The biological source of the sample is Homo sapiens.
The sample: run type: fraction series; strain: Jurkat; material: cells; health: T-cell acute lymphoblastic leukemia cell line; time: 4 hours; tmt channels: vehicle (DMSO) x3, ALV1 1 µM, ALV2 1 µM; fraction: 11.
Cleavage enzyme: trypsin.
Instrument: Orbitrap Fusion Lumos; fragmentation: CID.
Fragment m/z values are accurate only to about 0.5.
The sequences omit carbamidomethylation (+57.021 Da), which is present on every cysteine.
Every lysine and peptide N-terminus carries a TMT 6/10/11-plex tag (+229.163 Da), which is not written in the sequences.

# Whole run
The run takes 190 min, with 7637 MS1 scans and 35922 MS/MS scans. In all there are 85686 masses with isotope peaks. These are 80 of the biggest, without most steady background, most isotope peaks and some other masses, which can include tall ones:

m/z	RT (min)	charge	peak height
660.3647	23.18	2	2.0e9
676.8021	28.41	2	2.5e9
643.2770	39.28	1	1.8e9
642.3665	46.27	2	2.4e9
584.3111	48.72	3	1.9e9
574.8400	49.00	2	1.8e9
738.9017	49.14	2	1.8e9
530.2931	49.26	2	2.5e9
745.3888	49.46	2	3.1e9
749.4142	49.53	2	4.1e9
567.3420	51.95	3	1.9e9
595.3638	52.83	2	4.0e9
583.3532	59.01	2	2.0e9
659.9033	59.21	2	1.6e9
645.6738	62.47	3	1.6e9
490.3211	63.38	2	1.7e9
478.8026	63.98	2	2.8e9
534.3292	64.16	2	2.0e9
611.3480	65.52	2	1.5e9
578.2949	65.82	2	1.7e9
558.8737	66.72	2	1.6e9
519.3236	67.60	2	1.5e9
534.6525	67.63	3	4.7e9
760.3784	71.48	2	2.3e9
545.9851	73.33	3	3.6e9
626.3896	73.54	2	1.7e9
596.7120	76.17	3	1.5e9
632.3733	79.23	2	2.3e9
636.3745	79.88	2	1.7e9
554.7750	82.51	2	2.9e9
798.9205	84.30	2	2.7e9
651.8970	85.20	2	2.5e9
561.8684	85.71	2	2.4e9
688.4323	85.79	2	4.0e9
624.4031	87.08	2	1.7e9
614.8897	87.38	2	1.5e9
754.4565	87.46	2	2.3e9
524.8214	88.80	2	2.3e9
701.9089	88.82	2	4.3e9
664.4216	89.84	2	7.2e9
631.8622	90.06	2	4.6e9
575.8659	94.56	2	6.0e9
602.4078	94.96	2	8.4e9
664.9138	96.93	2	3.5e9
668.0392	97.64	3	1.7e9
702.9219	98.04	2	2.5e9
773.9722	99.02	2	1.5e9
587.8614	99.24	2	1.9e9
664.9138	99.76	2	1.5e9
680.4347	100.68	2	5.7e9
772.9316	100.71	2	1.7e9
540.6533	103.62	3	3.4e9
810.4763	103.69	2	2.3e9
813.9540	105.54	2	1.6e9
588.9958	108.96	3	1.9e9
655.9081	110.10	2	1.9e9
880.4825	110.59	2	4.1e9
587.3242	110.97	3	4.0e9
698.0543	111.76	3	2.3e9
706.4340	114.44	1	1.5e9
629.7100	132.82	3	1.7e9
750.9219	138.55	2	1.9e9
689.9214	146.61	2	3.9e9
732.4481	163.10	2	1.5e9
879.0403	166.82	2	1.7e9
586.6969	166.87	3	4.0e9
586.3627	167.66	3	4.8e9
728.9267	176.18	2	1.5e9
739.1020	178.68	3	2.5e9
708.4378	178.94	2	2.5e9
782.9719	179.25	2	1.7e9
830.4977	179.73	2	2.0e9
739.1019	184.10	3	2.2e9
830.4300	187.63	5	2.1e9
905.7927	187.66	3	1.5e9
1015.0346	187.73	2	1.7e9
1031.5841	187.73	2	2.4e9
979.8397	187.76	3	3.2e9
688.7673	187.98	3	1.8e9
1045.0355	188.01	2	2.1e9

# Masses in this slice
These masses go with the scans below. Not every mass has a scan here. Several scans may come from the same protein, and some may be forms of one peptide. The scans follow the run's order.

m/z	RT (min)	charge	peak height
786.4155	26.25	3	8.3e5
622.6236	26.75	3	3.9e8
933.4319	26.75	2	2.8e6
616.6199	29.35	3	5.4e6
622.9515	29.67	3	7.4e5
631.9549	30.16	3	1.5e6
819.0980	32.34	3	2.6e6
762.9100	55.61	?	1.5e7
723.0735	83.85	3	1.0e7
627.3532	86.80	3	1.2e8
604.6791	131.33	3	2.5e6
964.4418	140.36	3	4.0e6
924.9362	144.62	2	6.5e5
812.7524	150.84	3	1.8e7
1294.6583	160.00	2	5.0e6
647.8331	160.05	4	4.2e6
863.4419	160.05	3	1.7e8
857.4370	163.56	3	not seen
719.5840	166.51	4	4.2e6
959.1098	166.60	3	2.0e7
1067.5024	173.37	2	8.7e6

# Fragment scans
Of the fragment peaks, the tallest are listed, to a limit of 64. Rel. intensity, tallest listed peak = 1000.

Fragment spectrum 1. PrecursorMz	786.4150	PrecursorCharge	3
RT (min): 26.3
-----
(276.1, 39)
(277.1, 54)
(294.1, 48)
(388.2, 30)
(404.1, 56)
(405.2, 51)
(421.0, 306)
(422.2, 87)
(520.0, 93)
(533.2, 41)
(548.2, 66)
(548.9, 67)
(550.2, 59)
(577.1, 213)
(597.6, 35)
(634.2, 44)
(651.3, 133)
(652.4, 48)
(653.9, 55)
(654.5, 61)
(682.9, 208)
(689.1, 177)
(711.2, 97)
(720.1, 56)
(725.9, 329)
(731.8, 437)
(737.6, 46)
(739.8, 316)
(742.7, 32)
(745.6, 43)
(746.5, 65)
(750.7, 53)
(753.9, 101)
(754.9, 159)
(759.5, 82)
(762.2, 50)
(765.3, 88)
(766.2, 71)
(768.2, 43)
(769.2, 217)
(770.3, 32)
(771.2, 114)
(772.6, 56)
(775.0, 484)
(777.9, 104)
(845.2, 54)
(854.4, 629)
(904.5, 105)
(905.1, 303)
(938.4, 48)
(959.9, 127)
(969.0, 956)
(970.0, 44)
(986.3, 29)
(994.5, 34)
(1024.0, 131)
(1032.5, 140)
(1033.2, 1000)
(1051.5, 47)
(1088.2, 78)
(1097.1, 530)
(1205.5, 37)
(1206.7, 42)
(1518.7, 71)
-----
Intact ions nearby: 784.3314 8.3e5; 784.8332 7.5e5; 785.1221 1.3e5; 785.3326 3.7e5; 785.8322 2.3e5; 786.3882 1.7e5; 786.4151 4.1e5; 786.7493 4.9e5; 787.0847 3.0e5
Suggested sequence: GPVKPTGGPGGGGTQTQQQM[+15.9949]
Probability: 0.99
Annotation:
y2-H2O	276.1
y2-NH3	277.1
y2	294.1
y3-H2O	404.1
b4^2	421.0
b6^2	520.0
y4-NH3	533.2
y4	550.2
b8^2	577.1
y5-NH3	634.2
y5	651.3
y5 M+1	652.4
b10^2	653.9
b12^2	711.2
b13^2	739.8
y6-NH3	762.2
b15^2	854.4
b16^2	904.5
b17-H2O^2 or b17-NH3^2	959.9
b17^2	969.0
y9	994.5
b18-H2O^2 or b18-NH3^2	1024.0
b18^2	1032.5
y10	1051.5
b19^2	1097.1
y12	1205.5

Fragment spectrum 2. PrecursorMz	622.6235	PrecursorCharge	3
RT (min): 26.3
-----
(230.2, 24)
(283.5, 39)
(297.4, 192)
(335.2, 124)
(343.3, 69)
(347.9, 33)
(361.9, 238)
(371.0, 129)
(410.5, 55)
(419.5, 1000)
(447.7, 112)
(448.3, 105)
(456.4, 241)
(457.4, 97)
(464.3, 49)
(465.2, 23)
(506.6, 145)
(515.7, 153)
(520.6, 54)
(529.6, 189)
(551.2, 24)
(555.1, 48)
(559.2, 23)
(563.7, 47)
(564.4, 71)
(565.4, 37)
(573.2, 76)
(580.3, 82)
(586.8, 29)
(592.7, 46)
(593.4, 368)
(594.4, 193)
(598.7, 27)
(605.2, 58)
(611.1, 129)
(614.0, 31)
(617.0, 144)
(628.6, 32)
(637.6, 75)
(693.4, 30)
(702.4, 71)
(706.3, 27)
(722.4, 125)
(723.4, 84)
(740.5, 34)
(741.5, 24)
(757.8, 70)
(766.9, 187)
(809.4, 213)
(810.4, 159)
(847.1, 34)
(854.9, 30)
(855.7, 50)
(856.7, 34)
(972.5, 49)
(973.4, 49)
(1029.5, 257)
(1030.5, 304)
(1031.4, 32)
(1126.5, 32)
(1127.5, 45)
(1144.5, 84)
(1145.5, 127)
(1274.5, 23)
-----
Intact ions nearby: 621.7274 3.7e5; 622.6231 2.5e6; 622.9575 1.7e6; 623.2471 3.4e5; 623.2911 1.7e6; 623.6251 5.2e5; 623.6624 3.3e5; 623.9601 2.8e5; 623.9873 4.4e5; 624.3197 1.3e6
Suggested sequence: IIHEDGYSEEECR
Probability: 0.99
Annotation:
b3^2 or y4^2	297.4
y2	335.2
b1	343.3
b4^2 or y5^2	361.9
b5^2	419.5
b6^2	447.7
b2	456.4
b2 M+1	457.4
y3	464.3
b7^2	529.6
b3 or y4	593.4
prec-H2O^3	617.0
y5 or b4	722.4
y6	809.4
y7	972.5
y8	1029.5
y9	1144.5

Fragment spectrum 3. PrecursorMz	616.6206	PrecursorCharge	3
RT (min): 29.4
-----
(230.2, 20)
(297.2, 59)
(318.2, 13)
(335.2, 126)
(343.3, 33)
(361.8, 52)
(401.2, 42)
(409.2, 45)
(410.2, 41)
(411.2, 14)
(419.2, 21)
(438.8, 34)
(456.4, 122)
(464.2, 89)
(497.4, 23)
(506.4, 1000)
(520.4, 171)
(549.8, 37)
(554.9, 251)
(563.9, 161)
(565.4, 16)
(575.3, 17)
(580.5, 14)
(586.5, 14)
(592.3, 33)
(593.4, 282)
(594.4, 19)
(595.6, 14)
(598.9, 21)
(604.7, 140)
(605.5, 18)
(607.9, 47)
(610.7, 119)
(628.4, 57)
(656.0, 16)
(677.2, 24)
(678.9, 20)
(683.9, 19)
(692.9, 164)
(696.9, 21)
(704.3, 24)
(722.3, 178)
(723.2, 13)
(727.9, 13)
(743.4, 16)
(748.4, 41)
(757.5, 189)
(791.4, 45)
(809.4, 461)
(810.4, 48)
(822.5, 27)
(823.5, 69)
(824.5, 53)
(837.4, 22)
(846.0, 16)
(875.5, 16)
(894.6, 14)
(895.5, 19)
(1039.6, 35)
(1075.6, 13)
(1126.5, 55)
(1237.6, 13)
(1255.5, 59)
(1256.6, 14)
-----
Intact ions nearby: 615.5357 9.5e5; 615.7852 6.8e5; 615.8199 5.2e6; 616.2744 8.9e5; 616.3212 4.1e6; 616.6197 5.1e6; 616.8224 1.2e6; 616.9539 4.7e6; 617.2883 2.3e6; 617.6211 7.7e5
Suggested sequence: IIHE[-18.0106]DGYSEEECR
Probability: 0.35
Lower-ranked matches: IIHED[-18.0106]GYSEEECR (confidence 0.35); IIHEDGYSEE[-18.0106]ECR (confidence 0.10); none of these (confidence 0.20)
The peaks do not settle the modification site.
Annotation, taking the likeliest candidate:
y2	335.2
b1	343.3
y5^2	361.8
b6^2	438.8
b2	456.4
y3	464.2
y8-H2O^2	506.4
b7^2	520.4
b8-H2O^2	554.9
b8^2 or y9-H2O^2	563.9
b3 or y4	593.4
prec-H2O^3	610.7
b10^2	692.9
y11^2	696.9
y5	722.3
y5 M+1	723.2
b11-H2O^2	748.4
b11^2	757.5
y6	809.4
y6 M+1	810.4
b12^2	837.4
b7	1039.6
b8	1126.5

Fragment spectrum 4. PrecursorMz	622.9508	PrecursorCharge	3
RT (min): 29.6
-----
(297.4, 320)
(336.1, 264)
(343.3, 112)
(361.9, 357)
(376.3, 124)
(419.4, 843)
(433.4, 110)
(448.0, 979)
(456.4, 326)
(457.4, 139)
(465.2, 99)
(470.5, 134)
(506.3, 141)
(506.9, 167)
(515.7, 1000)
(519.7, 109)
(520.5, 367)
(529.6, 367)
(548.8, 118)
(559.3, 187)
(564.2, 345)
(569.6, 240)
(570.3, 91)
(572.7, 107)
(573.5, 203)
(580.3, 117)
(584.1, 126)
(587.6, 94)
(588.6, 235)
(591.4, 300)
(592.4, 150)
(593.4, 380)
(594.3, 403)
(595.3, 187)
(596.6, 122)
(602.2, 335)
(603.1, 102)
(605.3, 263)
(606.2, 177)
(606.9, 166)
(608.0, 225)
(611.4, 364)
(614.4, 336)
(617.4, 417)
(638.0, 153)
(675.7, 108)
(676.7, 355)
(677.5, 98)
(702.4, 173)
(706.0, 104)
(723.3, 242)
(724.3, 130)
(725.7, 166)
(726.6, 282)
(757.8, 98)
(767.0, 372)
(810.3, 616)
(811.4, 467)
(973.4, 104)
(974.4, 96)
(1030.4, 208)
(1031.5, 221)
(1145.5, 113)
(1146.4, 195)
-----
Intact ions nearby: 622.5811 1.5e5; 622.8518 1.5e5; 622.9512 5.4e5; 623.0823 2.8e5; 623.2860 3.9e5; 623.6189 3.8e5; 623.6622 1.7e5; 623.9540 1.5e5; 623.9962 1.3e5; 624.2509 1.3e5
Suggested sequence: no peptide assigned

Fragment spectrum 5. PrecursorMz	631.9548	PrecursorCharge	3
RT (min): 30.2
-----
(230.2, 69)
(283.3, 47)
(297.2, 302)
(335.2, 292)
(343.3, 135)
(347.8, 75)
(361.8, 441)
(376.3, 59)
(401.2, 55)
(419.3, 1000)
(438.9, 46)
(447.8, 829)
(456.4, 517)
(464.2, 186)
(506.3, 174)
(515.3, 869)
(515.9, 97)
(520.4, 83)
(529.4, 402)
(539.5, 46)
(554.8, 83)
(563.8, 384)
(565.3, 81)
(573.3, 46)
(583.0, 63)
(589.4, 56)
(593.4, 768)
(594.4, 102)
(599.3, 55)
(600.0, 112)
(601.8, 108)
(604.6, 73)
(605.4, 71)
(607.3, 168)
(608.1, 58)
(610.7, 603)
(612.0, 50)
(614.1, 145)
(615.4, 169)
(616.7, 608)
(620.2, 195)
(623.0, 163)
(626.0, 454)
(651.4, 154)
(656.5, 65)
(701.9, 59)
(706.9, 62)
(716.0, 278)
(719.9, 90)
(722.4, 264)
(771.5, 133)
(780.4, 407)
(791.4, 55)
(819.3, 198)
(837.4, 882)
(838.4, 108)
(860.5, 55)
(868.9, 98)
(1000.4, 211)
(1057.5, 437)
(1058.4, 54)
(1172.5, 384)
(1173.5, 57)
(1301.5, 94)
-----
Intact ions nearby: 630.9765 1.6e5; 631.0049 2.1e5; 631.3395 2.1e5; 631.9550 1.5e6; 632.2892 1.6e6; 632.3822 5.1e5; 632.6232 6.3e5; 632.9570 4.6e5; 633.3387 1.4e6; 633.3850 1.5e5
Relative to scan 2, this peptide measures about 27.99 Da heavier. The peaks in common include that scan's b1, b2, b6^2, y2 and y3. Shifted by that mass: scan 2's y6 to 837.4, y7 to 1000.4, y8 to 1057.5, y9 to 1172.5.
Suggested sequence: IIHEDGYS[+27.9949]EEECR
Probability: 0.55
Lower-ranked matches: none of these (confidence 0.45)
Annotation:
b3^2 or y4^2	297.2
y2	335.2
b1	343.3
b4^2 or y5^2	361.8
y6^2 or b5^2	419.3
b6-H2O^2	438.9
b6^2	447.8
b2	456.4
y3	464.2
b7-H2O^2 or y8-H2O^2	520.4
y8^2 or b7^2	529.4
b3	593.4
b3 M+1	594.4
prec-H2O^3	626.0
y10^2 or b9^2	651.4
b10-H2O^2	706.9
b10^2	716.0
y11^2	719.9
y5	722.4
b11-H2O^2	771.5
b11^2	780.4
y6-H2O	819.3
y6	837.4
y6 M+1	838.4
b12^2	860.5
y7	1000.4
y8	1057.5
y8 M+1	1058.4
y9	1172.5
y9 M+1	1173.5
y10	1301.5

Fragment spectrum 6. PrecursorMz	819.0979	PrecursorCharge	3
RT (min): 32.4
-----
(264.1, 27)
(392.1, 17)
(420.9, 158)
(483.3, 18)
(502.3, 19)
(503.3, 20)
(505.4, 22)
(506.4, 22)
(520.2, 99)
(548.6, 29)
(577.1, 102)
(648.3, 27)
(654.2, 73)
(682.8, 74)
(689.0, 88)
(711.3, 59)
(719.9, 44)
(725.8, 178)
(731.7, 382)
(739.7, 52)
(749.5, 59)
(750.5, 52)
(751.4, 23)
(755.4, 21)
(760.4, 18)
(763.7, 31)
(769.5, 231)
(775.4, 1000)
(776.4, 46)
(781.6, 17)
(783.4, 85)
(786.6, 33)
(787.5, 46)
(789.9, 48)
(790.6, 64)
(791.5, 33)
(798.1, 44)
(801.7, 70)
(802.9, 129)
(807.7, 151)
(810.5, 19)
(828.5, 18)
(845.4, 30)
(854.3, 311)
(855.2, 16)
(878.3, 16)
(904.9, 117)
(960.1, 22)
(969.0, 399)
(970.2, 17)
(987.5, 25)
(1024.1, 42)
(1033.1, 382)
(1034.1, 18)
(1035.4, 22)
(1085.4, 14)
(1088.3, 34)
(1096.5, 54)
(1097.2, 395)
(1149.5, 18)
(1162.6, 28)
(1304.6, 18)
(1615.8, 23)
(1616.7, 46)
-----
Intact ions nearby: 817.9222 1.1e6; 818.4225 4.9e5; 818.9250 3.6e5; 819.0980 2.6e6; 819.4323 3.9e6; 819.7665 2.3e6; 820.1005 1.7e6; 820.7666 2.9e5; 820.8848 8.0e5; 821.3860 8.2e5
Against scan 1, this peptide measures about 98.05 Da heavier. The peaks in common include that scan's b4^2, b8^2, b10^2, b13^2, b15^2, b16^2 and b17^2. Shifted by that mass: that scan's y4 to 648.3 (y5 here), y5 to 749.5 (y6 here), y10 to 1149.5 (y11 here).
Suggested sequence: GPVKPTGGPGGGGTQTQQQMN
Probability: 0.99
Annotation:
y2	264.1
b4^2	420.9
y4	520.2
b7^2	548.6
b8^2	577.1
y5	648.3
b10^2	654.2
b13^2	739.7
y6	749.5
b14^2	789.9
b15^2	854.3
b16^2	904.9
b17^2	969.0
y9	1035.4
b19^2	1096.5
y11	1149.5
y17	1615.8

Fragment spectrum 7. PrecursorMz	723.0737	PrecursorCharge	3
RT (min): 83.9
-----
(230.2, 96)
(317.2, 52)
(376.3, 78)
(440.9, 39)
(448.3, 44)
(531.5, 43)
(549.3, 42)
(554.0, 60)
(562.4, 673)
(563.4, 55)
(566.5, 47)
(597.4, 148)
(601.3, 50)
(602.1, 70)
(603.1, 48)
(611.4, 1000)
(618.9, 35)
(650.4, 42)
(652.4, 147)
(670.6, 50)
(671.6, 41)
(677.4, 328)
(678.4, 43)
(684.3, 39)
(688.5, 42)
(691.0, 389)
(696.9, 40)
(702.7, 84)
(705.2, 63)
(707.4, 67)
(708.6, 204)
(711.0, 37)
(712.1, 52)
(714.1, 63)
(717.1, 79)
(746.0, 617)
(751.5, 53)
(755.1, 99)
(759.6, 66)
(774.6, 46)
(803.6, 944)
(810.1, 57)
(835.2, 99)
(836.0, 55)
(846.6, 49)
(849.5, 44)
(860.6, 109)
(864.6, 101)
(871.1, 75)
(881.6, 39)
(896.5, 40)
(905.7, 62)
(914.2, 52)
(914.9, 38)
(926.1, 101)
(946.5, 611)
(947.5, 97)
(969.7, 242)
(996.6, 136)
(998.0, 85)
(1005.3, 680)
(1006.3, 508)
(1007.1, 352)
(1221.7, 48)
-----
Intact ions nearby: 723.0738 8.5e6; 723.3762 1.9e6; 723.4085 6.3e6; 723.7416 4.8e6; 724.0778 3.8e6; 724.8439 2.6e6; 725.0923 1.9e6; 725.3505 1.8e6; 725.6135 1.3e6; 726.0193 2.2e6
Suggested sequence: SMTTTIKPGDDWK
Probability: 0.99
Annotation:
b1	317.2
y1	376.3
b2	448.3
b3	549.3
y2	562.4
y2 M+1	563.4
b7^2	611.4
b4	650.4
y7^2	652.4
y3	677.4
y3 M+1	678.4
b9^2	688.5
b10^2	746.0
b5	751.5
y9^2	759.6
b11^2	803.6
y10^2	810.1
b6-H2O	846.6
y5	849.5
y11^2	860.6
b6	864.6
b12^2	896.5
y12^2	926.1
y6	946.5
y6 M+1	947.5
b7	1221.7

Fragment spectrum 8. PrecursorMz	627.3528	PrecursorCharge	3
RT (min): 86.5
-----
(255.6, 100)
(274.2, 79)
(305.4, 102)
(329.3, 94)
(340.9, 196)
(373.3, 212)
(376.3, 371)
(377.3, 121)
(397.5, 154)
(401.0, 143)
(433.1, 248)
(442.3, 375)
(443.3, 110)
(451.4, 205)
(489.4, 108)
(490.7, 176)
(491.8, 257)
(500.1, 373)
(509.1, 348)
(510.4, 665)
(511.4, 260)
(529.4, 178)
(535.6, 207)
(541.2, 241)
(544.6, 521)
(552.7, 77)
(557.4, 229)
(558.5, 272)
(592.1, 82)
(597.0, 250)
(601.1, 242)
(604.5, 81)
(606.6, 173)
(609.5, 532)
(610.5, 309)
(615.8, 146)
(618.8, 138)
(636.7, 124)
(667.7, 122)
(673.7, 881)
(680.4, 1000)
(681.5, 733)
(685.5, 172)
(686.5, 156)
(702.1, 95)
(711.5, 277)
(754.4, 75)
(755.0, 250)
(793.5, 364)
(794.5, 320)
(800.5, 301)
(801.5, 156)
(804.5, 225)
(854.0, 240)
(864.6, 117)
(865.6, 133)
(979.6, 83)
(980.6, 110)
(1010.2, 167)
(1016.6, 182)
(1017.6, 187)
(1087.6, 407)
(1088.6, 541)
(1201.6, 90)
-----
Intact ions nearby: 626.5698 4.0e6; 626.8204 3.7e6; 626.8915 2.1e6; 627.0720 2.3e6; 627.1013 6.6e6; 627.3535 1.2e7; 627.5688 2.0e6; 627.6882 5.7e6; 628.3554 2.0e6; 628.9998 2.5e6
Suggested sequence: VLDQDTDAIAVHVVR
Probability: 0.99
Annotation:
y2	274.2
y5^2	305.4
b1	329.3
y6^2	340.9
y3	373.3
y7^2	397.5
y8^2	433.1
b2	442.3
b2 M+1	443.3
y9^2	490.7
b7-H2O^2	500.1
b7^2	509.1
y4	510.4
y4 M+1	511.4
a3	529.4
b8^2	544.6
b3	557.4
b9^2	601.1
y5	609.5
y6	680.4
b4	685.5
b12^2	754.4
y7	793.5
b5	800.5
b5 M+1	801.5
y8	864.6
y9	979.6
b7	1016.6
b8	1087.6

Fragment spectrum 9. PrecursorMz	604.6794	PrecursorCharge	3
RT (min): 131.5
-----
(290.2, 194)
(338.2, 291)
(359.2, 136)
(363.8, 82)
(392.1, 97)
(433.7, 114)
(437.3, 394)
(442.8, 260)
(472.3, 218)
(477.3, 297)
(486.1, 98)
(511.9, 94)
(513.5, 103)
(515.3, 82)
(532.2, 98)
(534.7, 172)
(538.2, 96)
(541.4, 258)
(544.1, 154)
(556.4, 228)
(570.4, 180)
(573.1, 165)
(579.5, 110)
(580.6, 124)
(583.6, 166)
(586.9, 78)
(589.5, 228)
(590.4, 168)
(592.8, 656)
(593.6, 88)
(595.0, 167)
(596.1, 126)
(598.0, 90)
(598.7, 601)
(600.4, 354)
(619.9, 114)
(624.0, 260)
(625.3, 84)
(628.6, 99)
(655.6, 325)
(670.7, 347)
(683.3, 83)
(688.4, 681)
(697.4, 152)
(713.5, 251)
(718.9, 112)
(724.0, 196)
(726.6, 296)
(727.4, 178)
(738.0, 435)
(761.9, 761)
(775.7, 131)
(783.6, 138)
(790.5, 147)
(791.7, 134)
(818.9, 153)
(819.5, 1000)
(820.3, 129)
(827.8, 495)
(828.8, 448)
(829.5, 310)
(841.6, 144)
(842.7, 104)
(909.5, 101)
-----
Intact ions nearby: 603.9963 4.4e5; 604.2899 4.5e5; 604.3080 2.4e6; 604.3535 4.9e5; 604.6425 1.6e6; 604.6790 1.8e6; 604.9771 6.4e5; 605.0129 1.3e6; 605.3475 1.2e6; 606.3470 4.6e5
Suggested sequence: NLVVAGTSQLYVYR
Probability: 0.99
Annotation:
y2	338.2
y3	437.3
b7^2	442.8
y8^2	515.3
y9^2	544.1
b3	556.4
y10^2	579.5
prec-H2O^3	598.7
y4	600.4
b4	655.6
b11^2	688.4
y5	713.5
b12^2	738.0
b6	783.6
b13^2	819.5
y6	841.6

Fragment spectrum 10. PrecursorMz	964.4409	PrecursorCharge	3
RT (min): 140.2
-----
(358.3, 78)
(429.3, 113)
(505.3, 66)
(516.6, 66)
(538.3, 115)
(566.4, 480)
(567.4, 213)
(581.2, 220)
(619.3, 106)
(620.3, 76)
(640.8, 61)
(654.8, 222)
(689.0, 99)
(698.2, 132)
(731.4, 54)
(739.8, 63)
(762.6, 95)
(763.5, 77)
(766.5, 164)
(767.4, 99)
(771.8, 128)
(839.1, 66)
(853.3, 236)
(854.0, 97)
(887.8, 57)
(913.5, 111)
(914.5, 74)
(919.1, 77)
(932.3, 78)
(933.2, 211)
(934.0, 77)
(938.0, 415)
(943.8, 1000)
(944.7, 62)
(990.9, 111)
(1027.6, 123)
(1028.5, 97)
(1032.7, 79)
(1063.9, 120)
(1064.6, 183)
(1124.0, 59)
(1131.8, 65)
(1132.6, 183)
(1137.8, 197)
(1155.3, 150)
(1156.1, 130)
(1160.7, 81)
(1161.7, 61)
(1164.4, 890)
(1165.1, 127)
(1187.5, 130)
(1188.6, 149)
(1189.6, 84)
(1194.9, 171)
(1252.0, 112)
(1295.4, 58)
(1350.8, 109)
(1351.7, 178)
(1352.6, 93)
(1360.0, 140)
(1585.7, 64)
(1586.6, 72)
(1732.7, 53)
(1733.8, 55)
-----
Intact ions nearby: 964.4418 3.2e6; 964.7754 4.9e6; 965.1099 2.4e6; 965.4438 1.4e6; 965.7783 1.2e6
Suggested sequence: QAHPPTGLEFSM[+15.9949]YCNFFNNSER
Probability: 0.99
Annotation:
b1	358.3
b2	429.3
y4	505.3
b8^2	516.6
a3	538.3
b3	566.4
b3 M+1	567.4
b9^2	581.2
y5	619.3
b10^2	654.8
b11-H2O^2	689.0
b11^2	698.2
b12-H2O^2	762.6
y6	766.5
y6 M+1	767.4
b12^2	771.8
b13^2	853.3
y7	913.5
y7 M+1	914.5
b14^2	933.2
y8	1027.6
y8 M+1	1028.5
b16^2	1063.9
a9	1132.6
b9	1160.7
b9 M+1	1161.7
y9	1187.5
y10 or b21-NH3^2	1350.8

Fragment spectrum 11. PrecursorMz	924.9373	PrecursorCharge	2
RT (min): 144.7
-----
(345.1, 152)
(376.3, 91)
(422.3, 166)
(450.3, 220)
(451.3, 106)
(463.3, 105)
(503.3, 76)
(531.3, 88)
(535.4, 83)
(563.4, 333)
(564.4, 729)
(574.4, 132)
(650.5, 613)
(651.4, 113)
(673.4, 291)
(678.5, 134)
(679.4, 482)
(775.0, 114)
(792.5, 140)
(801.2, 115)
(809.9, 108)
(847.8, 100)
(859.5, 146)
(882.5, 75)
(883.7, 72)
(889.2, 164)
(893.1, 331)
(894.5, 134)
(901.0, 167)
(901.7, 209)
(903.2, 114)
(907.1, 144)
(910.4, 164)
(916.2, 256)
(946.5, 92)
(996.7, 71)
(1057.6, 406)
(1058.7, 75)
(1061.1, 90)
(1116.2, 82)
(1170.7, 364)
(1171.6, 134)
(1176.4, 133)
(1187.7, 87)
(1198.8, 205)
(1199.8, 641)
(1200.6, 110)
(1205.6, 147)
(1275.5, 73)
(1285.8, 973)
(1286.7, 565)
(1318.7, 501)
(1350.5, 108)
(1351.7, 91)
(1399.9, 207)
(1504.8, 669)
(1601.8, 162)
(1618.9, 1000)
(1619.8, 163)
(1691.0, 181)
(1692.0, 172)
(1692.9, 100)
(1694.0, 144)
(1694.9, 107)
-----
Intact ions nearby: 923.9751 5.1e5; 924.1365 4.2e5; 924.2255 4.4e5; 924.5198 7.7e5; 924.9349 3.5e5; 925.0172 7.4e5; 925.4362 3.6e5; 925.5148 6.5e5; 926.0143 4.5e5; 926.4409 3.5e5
Suggested sequence: CIAVGESDGSIWNPD
Probability: 0.99
Annotation:
y3	345.1
b2	503.3
y4	531.3
b3	574.4
b4	673.4
b6	859.5
y8	903.2
prec-H2O^2	916.2
b7	946.5
y11	1176.4
b10-H2O	1187.7
b10	1205.6
y12	1275.5
b11	1318.7
b12	1504.8
b13-NH3	1601.8
b13	1618.9
b13 M+1	1619.8

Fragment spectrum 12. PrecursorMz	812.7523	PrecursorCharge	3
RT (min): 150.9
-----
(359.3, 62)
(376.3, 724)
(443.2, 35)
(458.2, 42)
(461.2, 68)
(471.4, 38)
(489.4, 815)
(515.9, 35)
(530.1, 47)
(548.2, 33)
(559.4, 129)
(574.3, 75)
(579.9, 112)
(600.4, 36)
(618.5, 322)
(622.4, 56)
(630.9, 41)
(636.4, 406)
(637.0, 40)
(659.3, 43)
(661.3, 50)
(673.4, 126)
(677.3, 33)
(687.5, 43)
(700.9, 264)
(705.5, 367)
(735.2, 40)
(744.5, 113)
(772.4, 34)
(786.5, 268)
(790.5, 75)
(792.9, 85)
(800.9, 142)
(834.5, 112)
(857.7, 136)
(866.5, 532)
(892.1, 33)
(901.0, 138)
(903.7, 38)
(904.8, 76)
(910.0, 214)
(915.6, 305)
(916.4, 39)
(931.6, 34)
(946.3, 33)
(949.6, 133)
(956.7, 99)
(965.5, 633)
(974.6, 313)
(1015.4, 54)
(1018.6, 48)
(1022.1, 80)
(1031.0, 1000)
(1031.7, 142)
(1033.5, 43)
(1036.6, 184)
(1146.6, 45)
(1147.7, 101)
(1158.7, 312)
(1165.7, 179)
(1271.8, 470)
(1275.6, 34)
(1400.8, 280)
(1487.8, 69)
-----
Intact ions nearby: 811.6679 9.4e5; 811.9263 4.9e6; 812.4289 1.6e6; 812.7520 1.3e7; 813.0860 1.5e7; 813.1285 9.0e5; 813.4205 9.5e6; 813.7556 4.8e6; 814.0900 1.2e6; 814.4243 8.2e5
Suggested sequence: ESLNLEDQIESDESELK
Probability: 0.99
Annotation:
b1	359.3
y1	376.3
y2-H2O	471.4
y2	489.4
b3	559.4
y8-H2O^2	574.3
b8^2	579.9
y3-H2O	600.4
y3	618.5
y9-H2O^2	630.9
b9^2	636.4
b4	673.4
y4-H2O	687.5
b10^2	700.9
y4	705.5
b11^2	744.5
b5	786.5
b12-H2O^2	792.9
y5	834.5
b13-H2O^2	857.7
b13^2	866.5
b14-H2O^2	901.0
b14^2	910.0
b6	915.6
b6 M+1	916.4
y6-H2O	931.6
y6	949.6
b15-H2O^2	965.5
b15^2	974.6
y7-H2O	1018.6
b16-H2O^2	1022.1
b16^2	1031.0
y7	1036.6
y8-H2O	1147.7
b8	1158.7
y8	1165.7
b9	1271.8
b10	1400.8
b11	1487.8

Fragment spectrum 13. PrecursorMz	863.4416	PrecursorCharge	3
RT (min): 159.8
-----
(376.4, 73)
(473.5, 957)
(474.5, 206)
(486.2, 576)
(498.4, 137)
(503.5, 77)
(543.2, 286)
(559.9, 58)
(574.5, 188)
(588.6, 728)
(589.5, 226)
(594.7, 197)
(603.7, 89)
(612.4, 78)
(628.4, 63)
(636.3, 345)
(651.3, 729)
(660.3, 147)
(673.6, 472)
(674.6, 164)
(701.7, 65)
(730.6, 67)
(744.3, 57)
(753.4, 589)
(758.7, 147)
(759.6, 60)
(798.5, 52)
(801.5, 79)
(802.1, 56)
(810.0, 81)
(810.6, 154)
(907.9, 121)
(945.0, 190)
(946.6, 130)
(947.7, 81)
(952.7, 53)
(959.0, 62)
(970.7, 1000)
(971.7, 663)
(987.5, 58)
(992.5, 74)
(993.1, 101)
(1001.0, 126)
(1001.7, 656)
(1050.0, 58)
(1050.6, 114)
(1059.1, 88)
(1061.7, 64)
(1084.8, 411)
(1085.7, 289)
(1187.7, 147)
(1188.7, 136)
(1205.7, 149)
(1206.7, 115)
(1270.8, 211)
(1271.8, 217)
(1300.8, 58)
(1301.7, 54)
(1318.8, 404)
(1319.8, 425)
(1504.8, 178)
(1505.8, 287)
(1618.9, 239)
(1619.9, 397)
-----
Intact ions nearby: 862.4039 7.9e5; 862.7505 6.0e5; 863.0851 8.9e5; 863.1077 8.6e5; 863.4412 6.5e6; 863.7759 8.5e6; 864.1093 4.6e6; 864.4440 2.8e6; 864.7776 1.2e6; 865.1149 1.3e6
Compared with scan 11, this peptide measures about 739.44 Da heavier. Recurring here: that scan's b2, b3, b4, b7, b10, b11, b12 and b13. Moved by the same mass: scan 11's y3 to 1084.8 (y8 here), y4 to 1270.8 (y9 here).
Suggested sequence: CIAVGESDGSIWNPDGIDPK
Probability: 0.99
Annotation:
y1	376.4
y2	473.5
y2 M+1	474.5
y7^2	486.2
b2	503.5
y8^2	543.2
b9^2	559.9
b3	574.5
y3	588.6
y3 M+1	589.5
b10-H2O^2	594.7
b10^2	603.7
y9^2	636.3
b11-H2O^2	651.3
b11^2	660.3
b4	673.6
b4 M+1	674.6
y4	701.7
b5	730.6
y5	758.7
y5 M+1	759.6
b13^2	810.0
b7	946.6
b7 M+1	947.7
y7-H2O	952.7
y7	970.7
y7 M+1	971.7
b17^2	1001.0
b8	1061.7
y8	1084.8
y8 M+1	1085.7
b10-H2O	1187.7
b10-H2O M+1	1188.7
b10	1205.7
b10 M+1	1206.7
y9	1270.8
b11-H2O	1300.8
b11-H2O M+1	1301.7
b11	1318.8
b12	1504.8
b13	1618.9

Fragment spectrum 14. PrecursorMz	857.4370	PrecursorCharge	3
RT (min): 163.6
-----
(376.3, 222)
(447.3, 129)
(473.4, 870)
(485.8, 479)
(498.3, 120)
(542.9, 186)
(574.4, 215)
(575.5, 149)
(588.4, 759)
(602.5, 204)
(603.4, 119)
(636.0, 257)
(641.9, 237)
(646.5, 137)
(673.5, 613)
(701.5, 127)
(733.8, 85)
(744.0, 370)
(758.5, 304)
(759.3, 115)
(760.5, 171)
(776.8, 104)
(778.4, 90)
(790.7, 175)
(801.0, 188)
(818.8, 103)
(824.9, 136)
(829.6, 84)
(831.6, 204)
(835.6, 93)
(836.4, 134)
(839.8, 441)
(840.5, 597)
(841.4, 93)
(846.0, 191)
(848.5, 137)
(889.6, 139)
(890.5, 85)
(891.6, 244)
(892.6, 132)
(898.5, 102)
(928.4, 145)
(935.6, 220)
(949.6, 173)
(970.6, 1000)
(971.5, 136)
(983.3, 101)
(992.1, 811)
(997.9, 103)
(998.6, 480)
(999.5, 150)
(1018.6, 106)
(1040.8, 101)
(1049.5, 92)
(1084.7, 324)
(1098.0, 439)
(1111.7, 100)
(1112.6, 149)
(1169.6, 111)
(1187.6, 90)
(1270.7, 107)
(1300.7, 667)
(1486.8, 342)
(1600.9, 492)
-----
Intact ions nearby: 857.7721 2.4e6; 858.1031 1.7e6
Relative to scan 13, this peptide measures about 18.01 Da lighter. Shared peaks include scan 13's y4, y5, y7, y7^2, y8, y8^2, y9 and y9^2. Moved by the same mass, divided by the ion's charge: that scan's b10 to 1187.6, b11 to 1300.7, b12 to 1486.8, b13 to 1600.9, b13^2 to 801.0.
Suggested sequence: CIAVGE[-18.0106]SDGSIWNPDGIDPK
Probability: 0.50
Lower-ranked matches: CIAVGES[-18.0106]DGSIWNPDGIDPK (confidence 0.15); CIAVGESD[-18.0106]GSIWNPDGIDPK (confidence 0.15); CIAVGESDGS[-18.0106]IWNPDGIDPK (confidence 0.05); none of these (confidence 0.15)
The peaks do not settle the modification site.
Annotation, taking the likeliest candidate:
y1	376.3
y2	473.4
y7^2	485.8
y8^2	542.9
b3	574.4
y3	588.4
y9^2	636.0
b11-H2O^2	641.9
b4	673.5
y4	701.5
b12^2	744.0
y5	758.5
y5 M+1	759.3
b13^2	801.0
b14-H2O^2	840.5
b16^2	935.6
y16^2	949.6
y7	970.6
y7 M+1	971.5
b17^2	992.1
b18^2	1049.5
y8	1084.7
b19^2	1098.0
b10-H2O	1169.6
b10	1187.6
y9	1270.7
b11	1300.7
b12	1486.8
b13	1600.9

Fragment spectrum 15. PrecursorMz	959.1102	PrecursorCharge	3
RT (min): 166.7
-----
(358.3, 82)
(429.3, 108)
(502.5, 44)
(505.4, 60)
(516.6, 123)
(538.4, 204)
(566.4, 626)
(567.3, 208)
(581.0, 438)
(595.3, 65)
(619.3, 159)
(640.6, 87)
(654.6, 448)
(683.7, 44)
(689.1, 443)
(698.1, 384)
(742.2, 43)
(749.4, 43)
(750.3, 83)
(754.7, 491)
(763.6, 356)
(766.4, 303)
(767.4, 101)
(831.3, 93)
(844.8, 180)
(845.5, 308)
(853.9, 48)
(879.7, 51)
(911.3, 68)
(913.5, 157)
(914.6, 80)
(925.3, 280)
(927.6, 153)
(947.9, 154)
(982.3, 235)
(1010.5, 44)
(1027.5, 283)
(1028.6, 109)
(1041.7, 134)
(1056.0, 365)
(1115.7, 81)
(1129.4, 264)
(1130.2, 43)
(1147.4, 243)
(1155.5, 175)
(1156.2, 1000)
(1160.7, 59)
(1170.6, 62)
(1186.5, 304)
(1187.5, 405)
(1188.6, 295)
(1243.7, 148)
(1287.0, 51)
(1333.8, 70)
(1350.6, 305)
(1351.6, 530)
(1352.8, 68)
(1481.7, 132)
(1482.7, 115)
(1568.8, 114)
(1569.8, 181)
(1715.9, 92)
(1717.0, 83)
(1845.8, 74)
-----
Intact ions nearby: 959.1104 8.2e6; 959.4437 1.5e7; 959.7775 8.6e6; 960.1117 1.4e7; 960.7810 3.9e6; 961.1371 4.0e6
Compared with scan 10, this peptide measures about 15.99 Da lighter. Recurring here: scan 10's b9^2, b10^2, b11^2, y5, y6, y7, y8 and y9. Moved by the same mass, divided by the ion's charge: scan 10's b12^2 to 763.6, b13^2 to 844.8, b14^2 to 925.3, b16^2 to 1056.0.
Suggested sequence: QAHPPTGLEFSMYCNFFNNSER
Probability: 0.99
Annotation:
b1	358.3
b2	429.3
b8^2	516.6
a3	538.4
b3	566.4
b3 M+1	567.3
b9^2	581.0
y5	619.3
b10^2	654.6
b11-H2O^2	689.1
b11^2	698.1
y6-NH3	749.4
b12-H2O^2	754.7
b12^2	763.6
y6	766.4
y6 M+1	767.4
b13^2	844.8
y7	913.5
y7 M+1	914.6
b14^2	925.3
b15^2	982.3
y8-NH3	1010.5
y8	1027.5
y8 M+1	1028.6
b16^2	1056.0
b17^2	1129.4
y19^2	1155.5
b9	1160.7
y9-NH3	1170.6
b18^2	1186.5
y9	1187.5
y9 M+1	1188.6
b20^2	1287.0
y10	1350.6
y11	1481.7
y11 M+1	1482.7
y12	1568.8

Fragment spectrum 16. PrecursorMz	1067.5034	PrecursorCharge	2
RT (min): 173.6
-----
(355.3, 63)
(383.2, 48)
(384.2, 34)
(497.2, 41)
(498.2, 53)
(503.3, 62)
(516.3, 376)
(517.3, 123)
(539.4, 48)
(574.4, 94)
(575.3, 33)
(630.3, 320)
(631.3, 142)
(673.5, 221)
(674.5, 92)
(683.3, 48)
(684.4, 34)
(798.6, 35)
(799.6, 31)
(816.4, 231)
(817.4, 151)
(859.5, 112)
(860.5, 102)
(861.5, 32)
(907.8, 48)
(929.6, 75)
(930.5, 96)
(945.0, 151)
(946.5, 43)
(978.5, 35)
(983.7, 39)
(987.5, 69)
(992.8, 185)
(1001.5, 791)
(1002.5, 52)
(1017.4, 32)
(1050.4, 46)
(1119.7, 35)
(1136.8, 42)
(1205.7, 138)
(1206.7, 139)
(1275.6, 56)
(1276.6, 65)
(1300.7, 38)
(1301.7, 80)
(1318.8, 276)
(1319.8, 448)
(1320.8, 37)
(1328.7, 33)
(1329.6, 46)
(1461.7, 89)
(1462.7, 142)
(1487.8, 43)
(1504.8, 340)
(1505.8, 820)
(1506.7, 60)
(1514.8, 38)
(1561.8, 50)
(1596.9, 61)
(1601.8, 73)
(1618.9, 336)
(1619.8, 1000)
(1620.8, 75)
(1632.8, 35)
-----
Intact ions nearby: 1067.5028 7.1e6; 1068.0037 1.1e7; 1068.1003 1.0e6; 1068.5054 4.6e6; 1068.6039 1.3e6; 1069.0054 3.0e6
Relative to scan 11, the neutral mass is about 285.13 Da heavier. Shared peaks include that scan's b3, b4, b6, b7, b10, b11, b12 and b13. Shifted by that mass: that scan's y3 to 630.3 (y6 here), y4 to 816.4 (y7 here), y11 to 1461.7 (y14 here).
Suggested sequence: CIAVGESDGSIWNPDGID
Probability: 0.99
Annotation:
y5-H2O	498.2
b2	503.3
y5	516.3
y5 M+1	517.3
b3	574.4
b3 M+1	575.3
y6	630.3
y6 M+1	631.3
b4	673.5
b4 M+1	674.5
y7-H2O	798.6
y7	816.4
y7 M+1	817.4
b6	859.5
y8	929.6
b7	946.5
b10	1205.7
y12	1275.6
b11-H2O	1300.7
b11-NH3	1301.7
b11	1318.8
y14	1461.7
b12-NH3	1487.8
b12	1504.8
b13-NH3	1601.8
b13	1618.9

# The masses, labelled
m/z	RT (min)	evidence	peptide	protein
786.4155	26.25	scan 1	GPVKPTGGPGGGGTQTQQQM[+15.9949]	DDX6
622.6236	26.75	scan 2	IIHEDGYSEEECR	GNAI2
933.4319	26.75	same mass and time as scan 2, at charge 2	IIHEDGYSEEECR	GNAI2
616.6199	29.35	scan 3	IIHE[-18.0106]DGYSEEECR (site uncertain)	GNAI2
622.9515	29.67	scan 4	unassigned	-
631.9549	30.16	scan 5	IIHEDGYS[+27.9949]EEECR (uncertain)	GNAI2, if the peptide is right
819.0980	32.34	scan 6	GPVKPTGGPGGGGTQTQQQMN	DDX6
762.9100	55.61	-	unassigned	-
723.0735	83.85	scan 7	SMTTTIKPGDDWK	DDX6
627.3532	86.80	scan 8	VLDQDTDAIAVHVVR	NBEAL2
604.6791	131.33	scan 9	NLVVAGTSQLYVYR	CPSF1
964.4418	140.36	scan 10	QAHPPTGLEFSM[+15.9949]YCNFFNNSER	CPSF1
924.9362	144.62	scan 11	CIAVGESDGSIWNPD	GLUD1 (or a close relative)
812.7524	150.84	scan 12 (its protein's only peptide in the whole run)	ESLNLEDQIESDESELK	NUF2 (rests on one peptide)
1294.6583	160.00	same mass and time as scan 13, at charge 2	CIAVGESDGSIWNPDGIDPK	GLUD1 (or a close relative)
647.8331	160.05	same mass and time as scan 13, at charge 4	CIAVGESDGSIWNPDGIDPK	GLUD1 (or a close relative)
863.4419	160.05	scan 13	CIAVGESDGSIWNPDGIDPK	GLUD1 (or a close relative)
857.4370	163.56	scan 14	CIAVGE[-18.0106]SDGSIWNPDGIDPK (site uncertain)	GLUD1 (or a close relative)
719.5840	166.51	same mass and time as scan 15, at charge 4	QAHPPTGLEFSMYCNFFNNSER	CPSF1
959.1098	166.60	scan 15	QAHPPTGLEFSMYCNFFNNSER	CPSF1
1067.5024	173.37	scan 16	CIAVGESDGSIWNPDGID	GLUD1 (or a close relative)

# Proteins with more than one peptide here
- Scans 1, 6 and 7: 3 peptides of Probable ATP-dependent RNA helicase DDX6 (DDX6, P26196). These scans cover residues 23-43 and 61-73 of its 483 residues.
- Scans 9, 10 and 15: 2 peptides of Cleavage and polyadenylation specificity factor subunit 1 (CPSF1, Q10570). These scans cover residues 7-42 of its 1443 residues.
- Scans 11, 13, 14 and 16: 3 peptides of Glutamate dehydrogenase 1, mitochondrial (GLUD1, P00367). These scans cover residues 327-346 of its 558 residues. Each could also come from a close relative.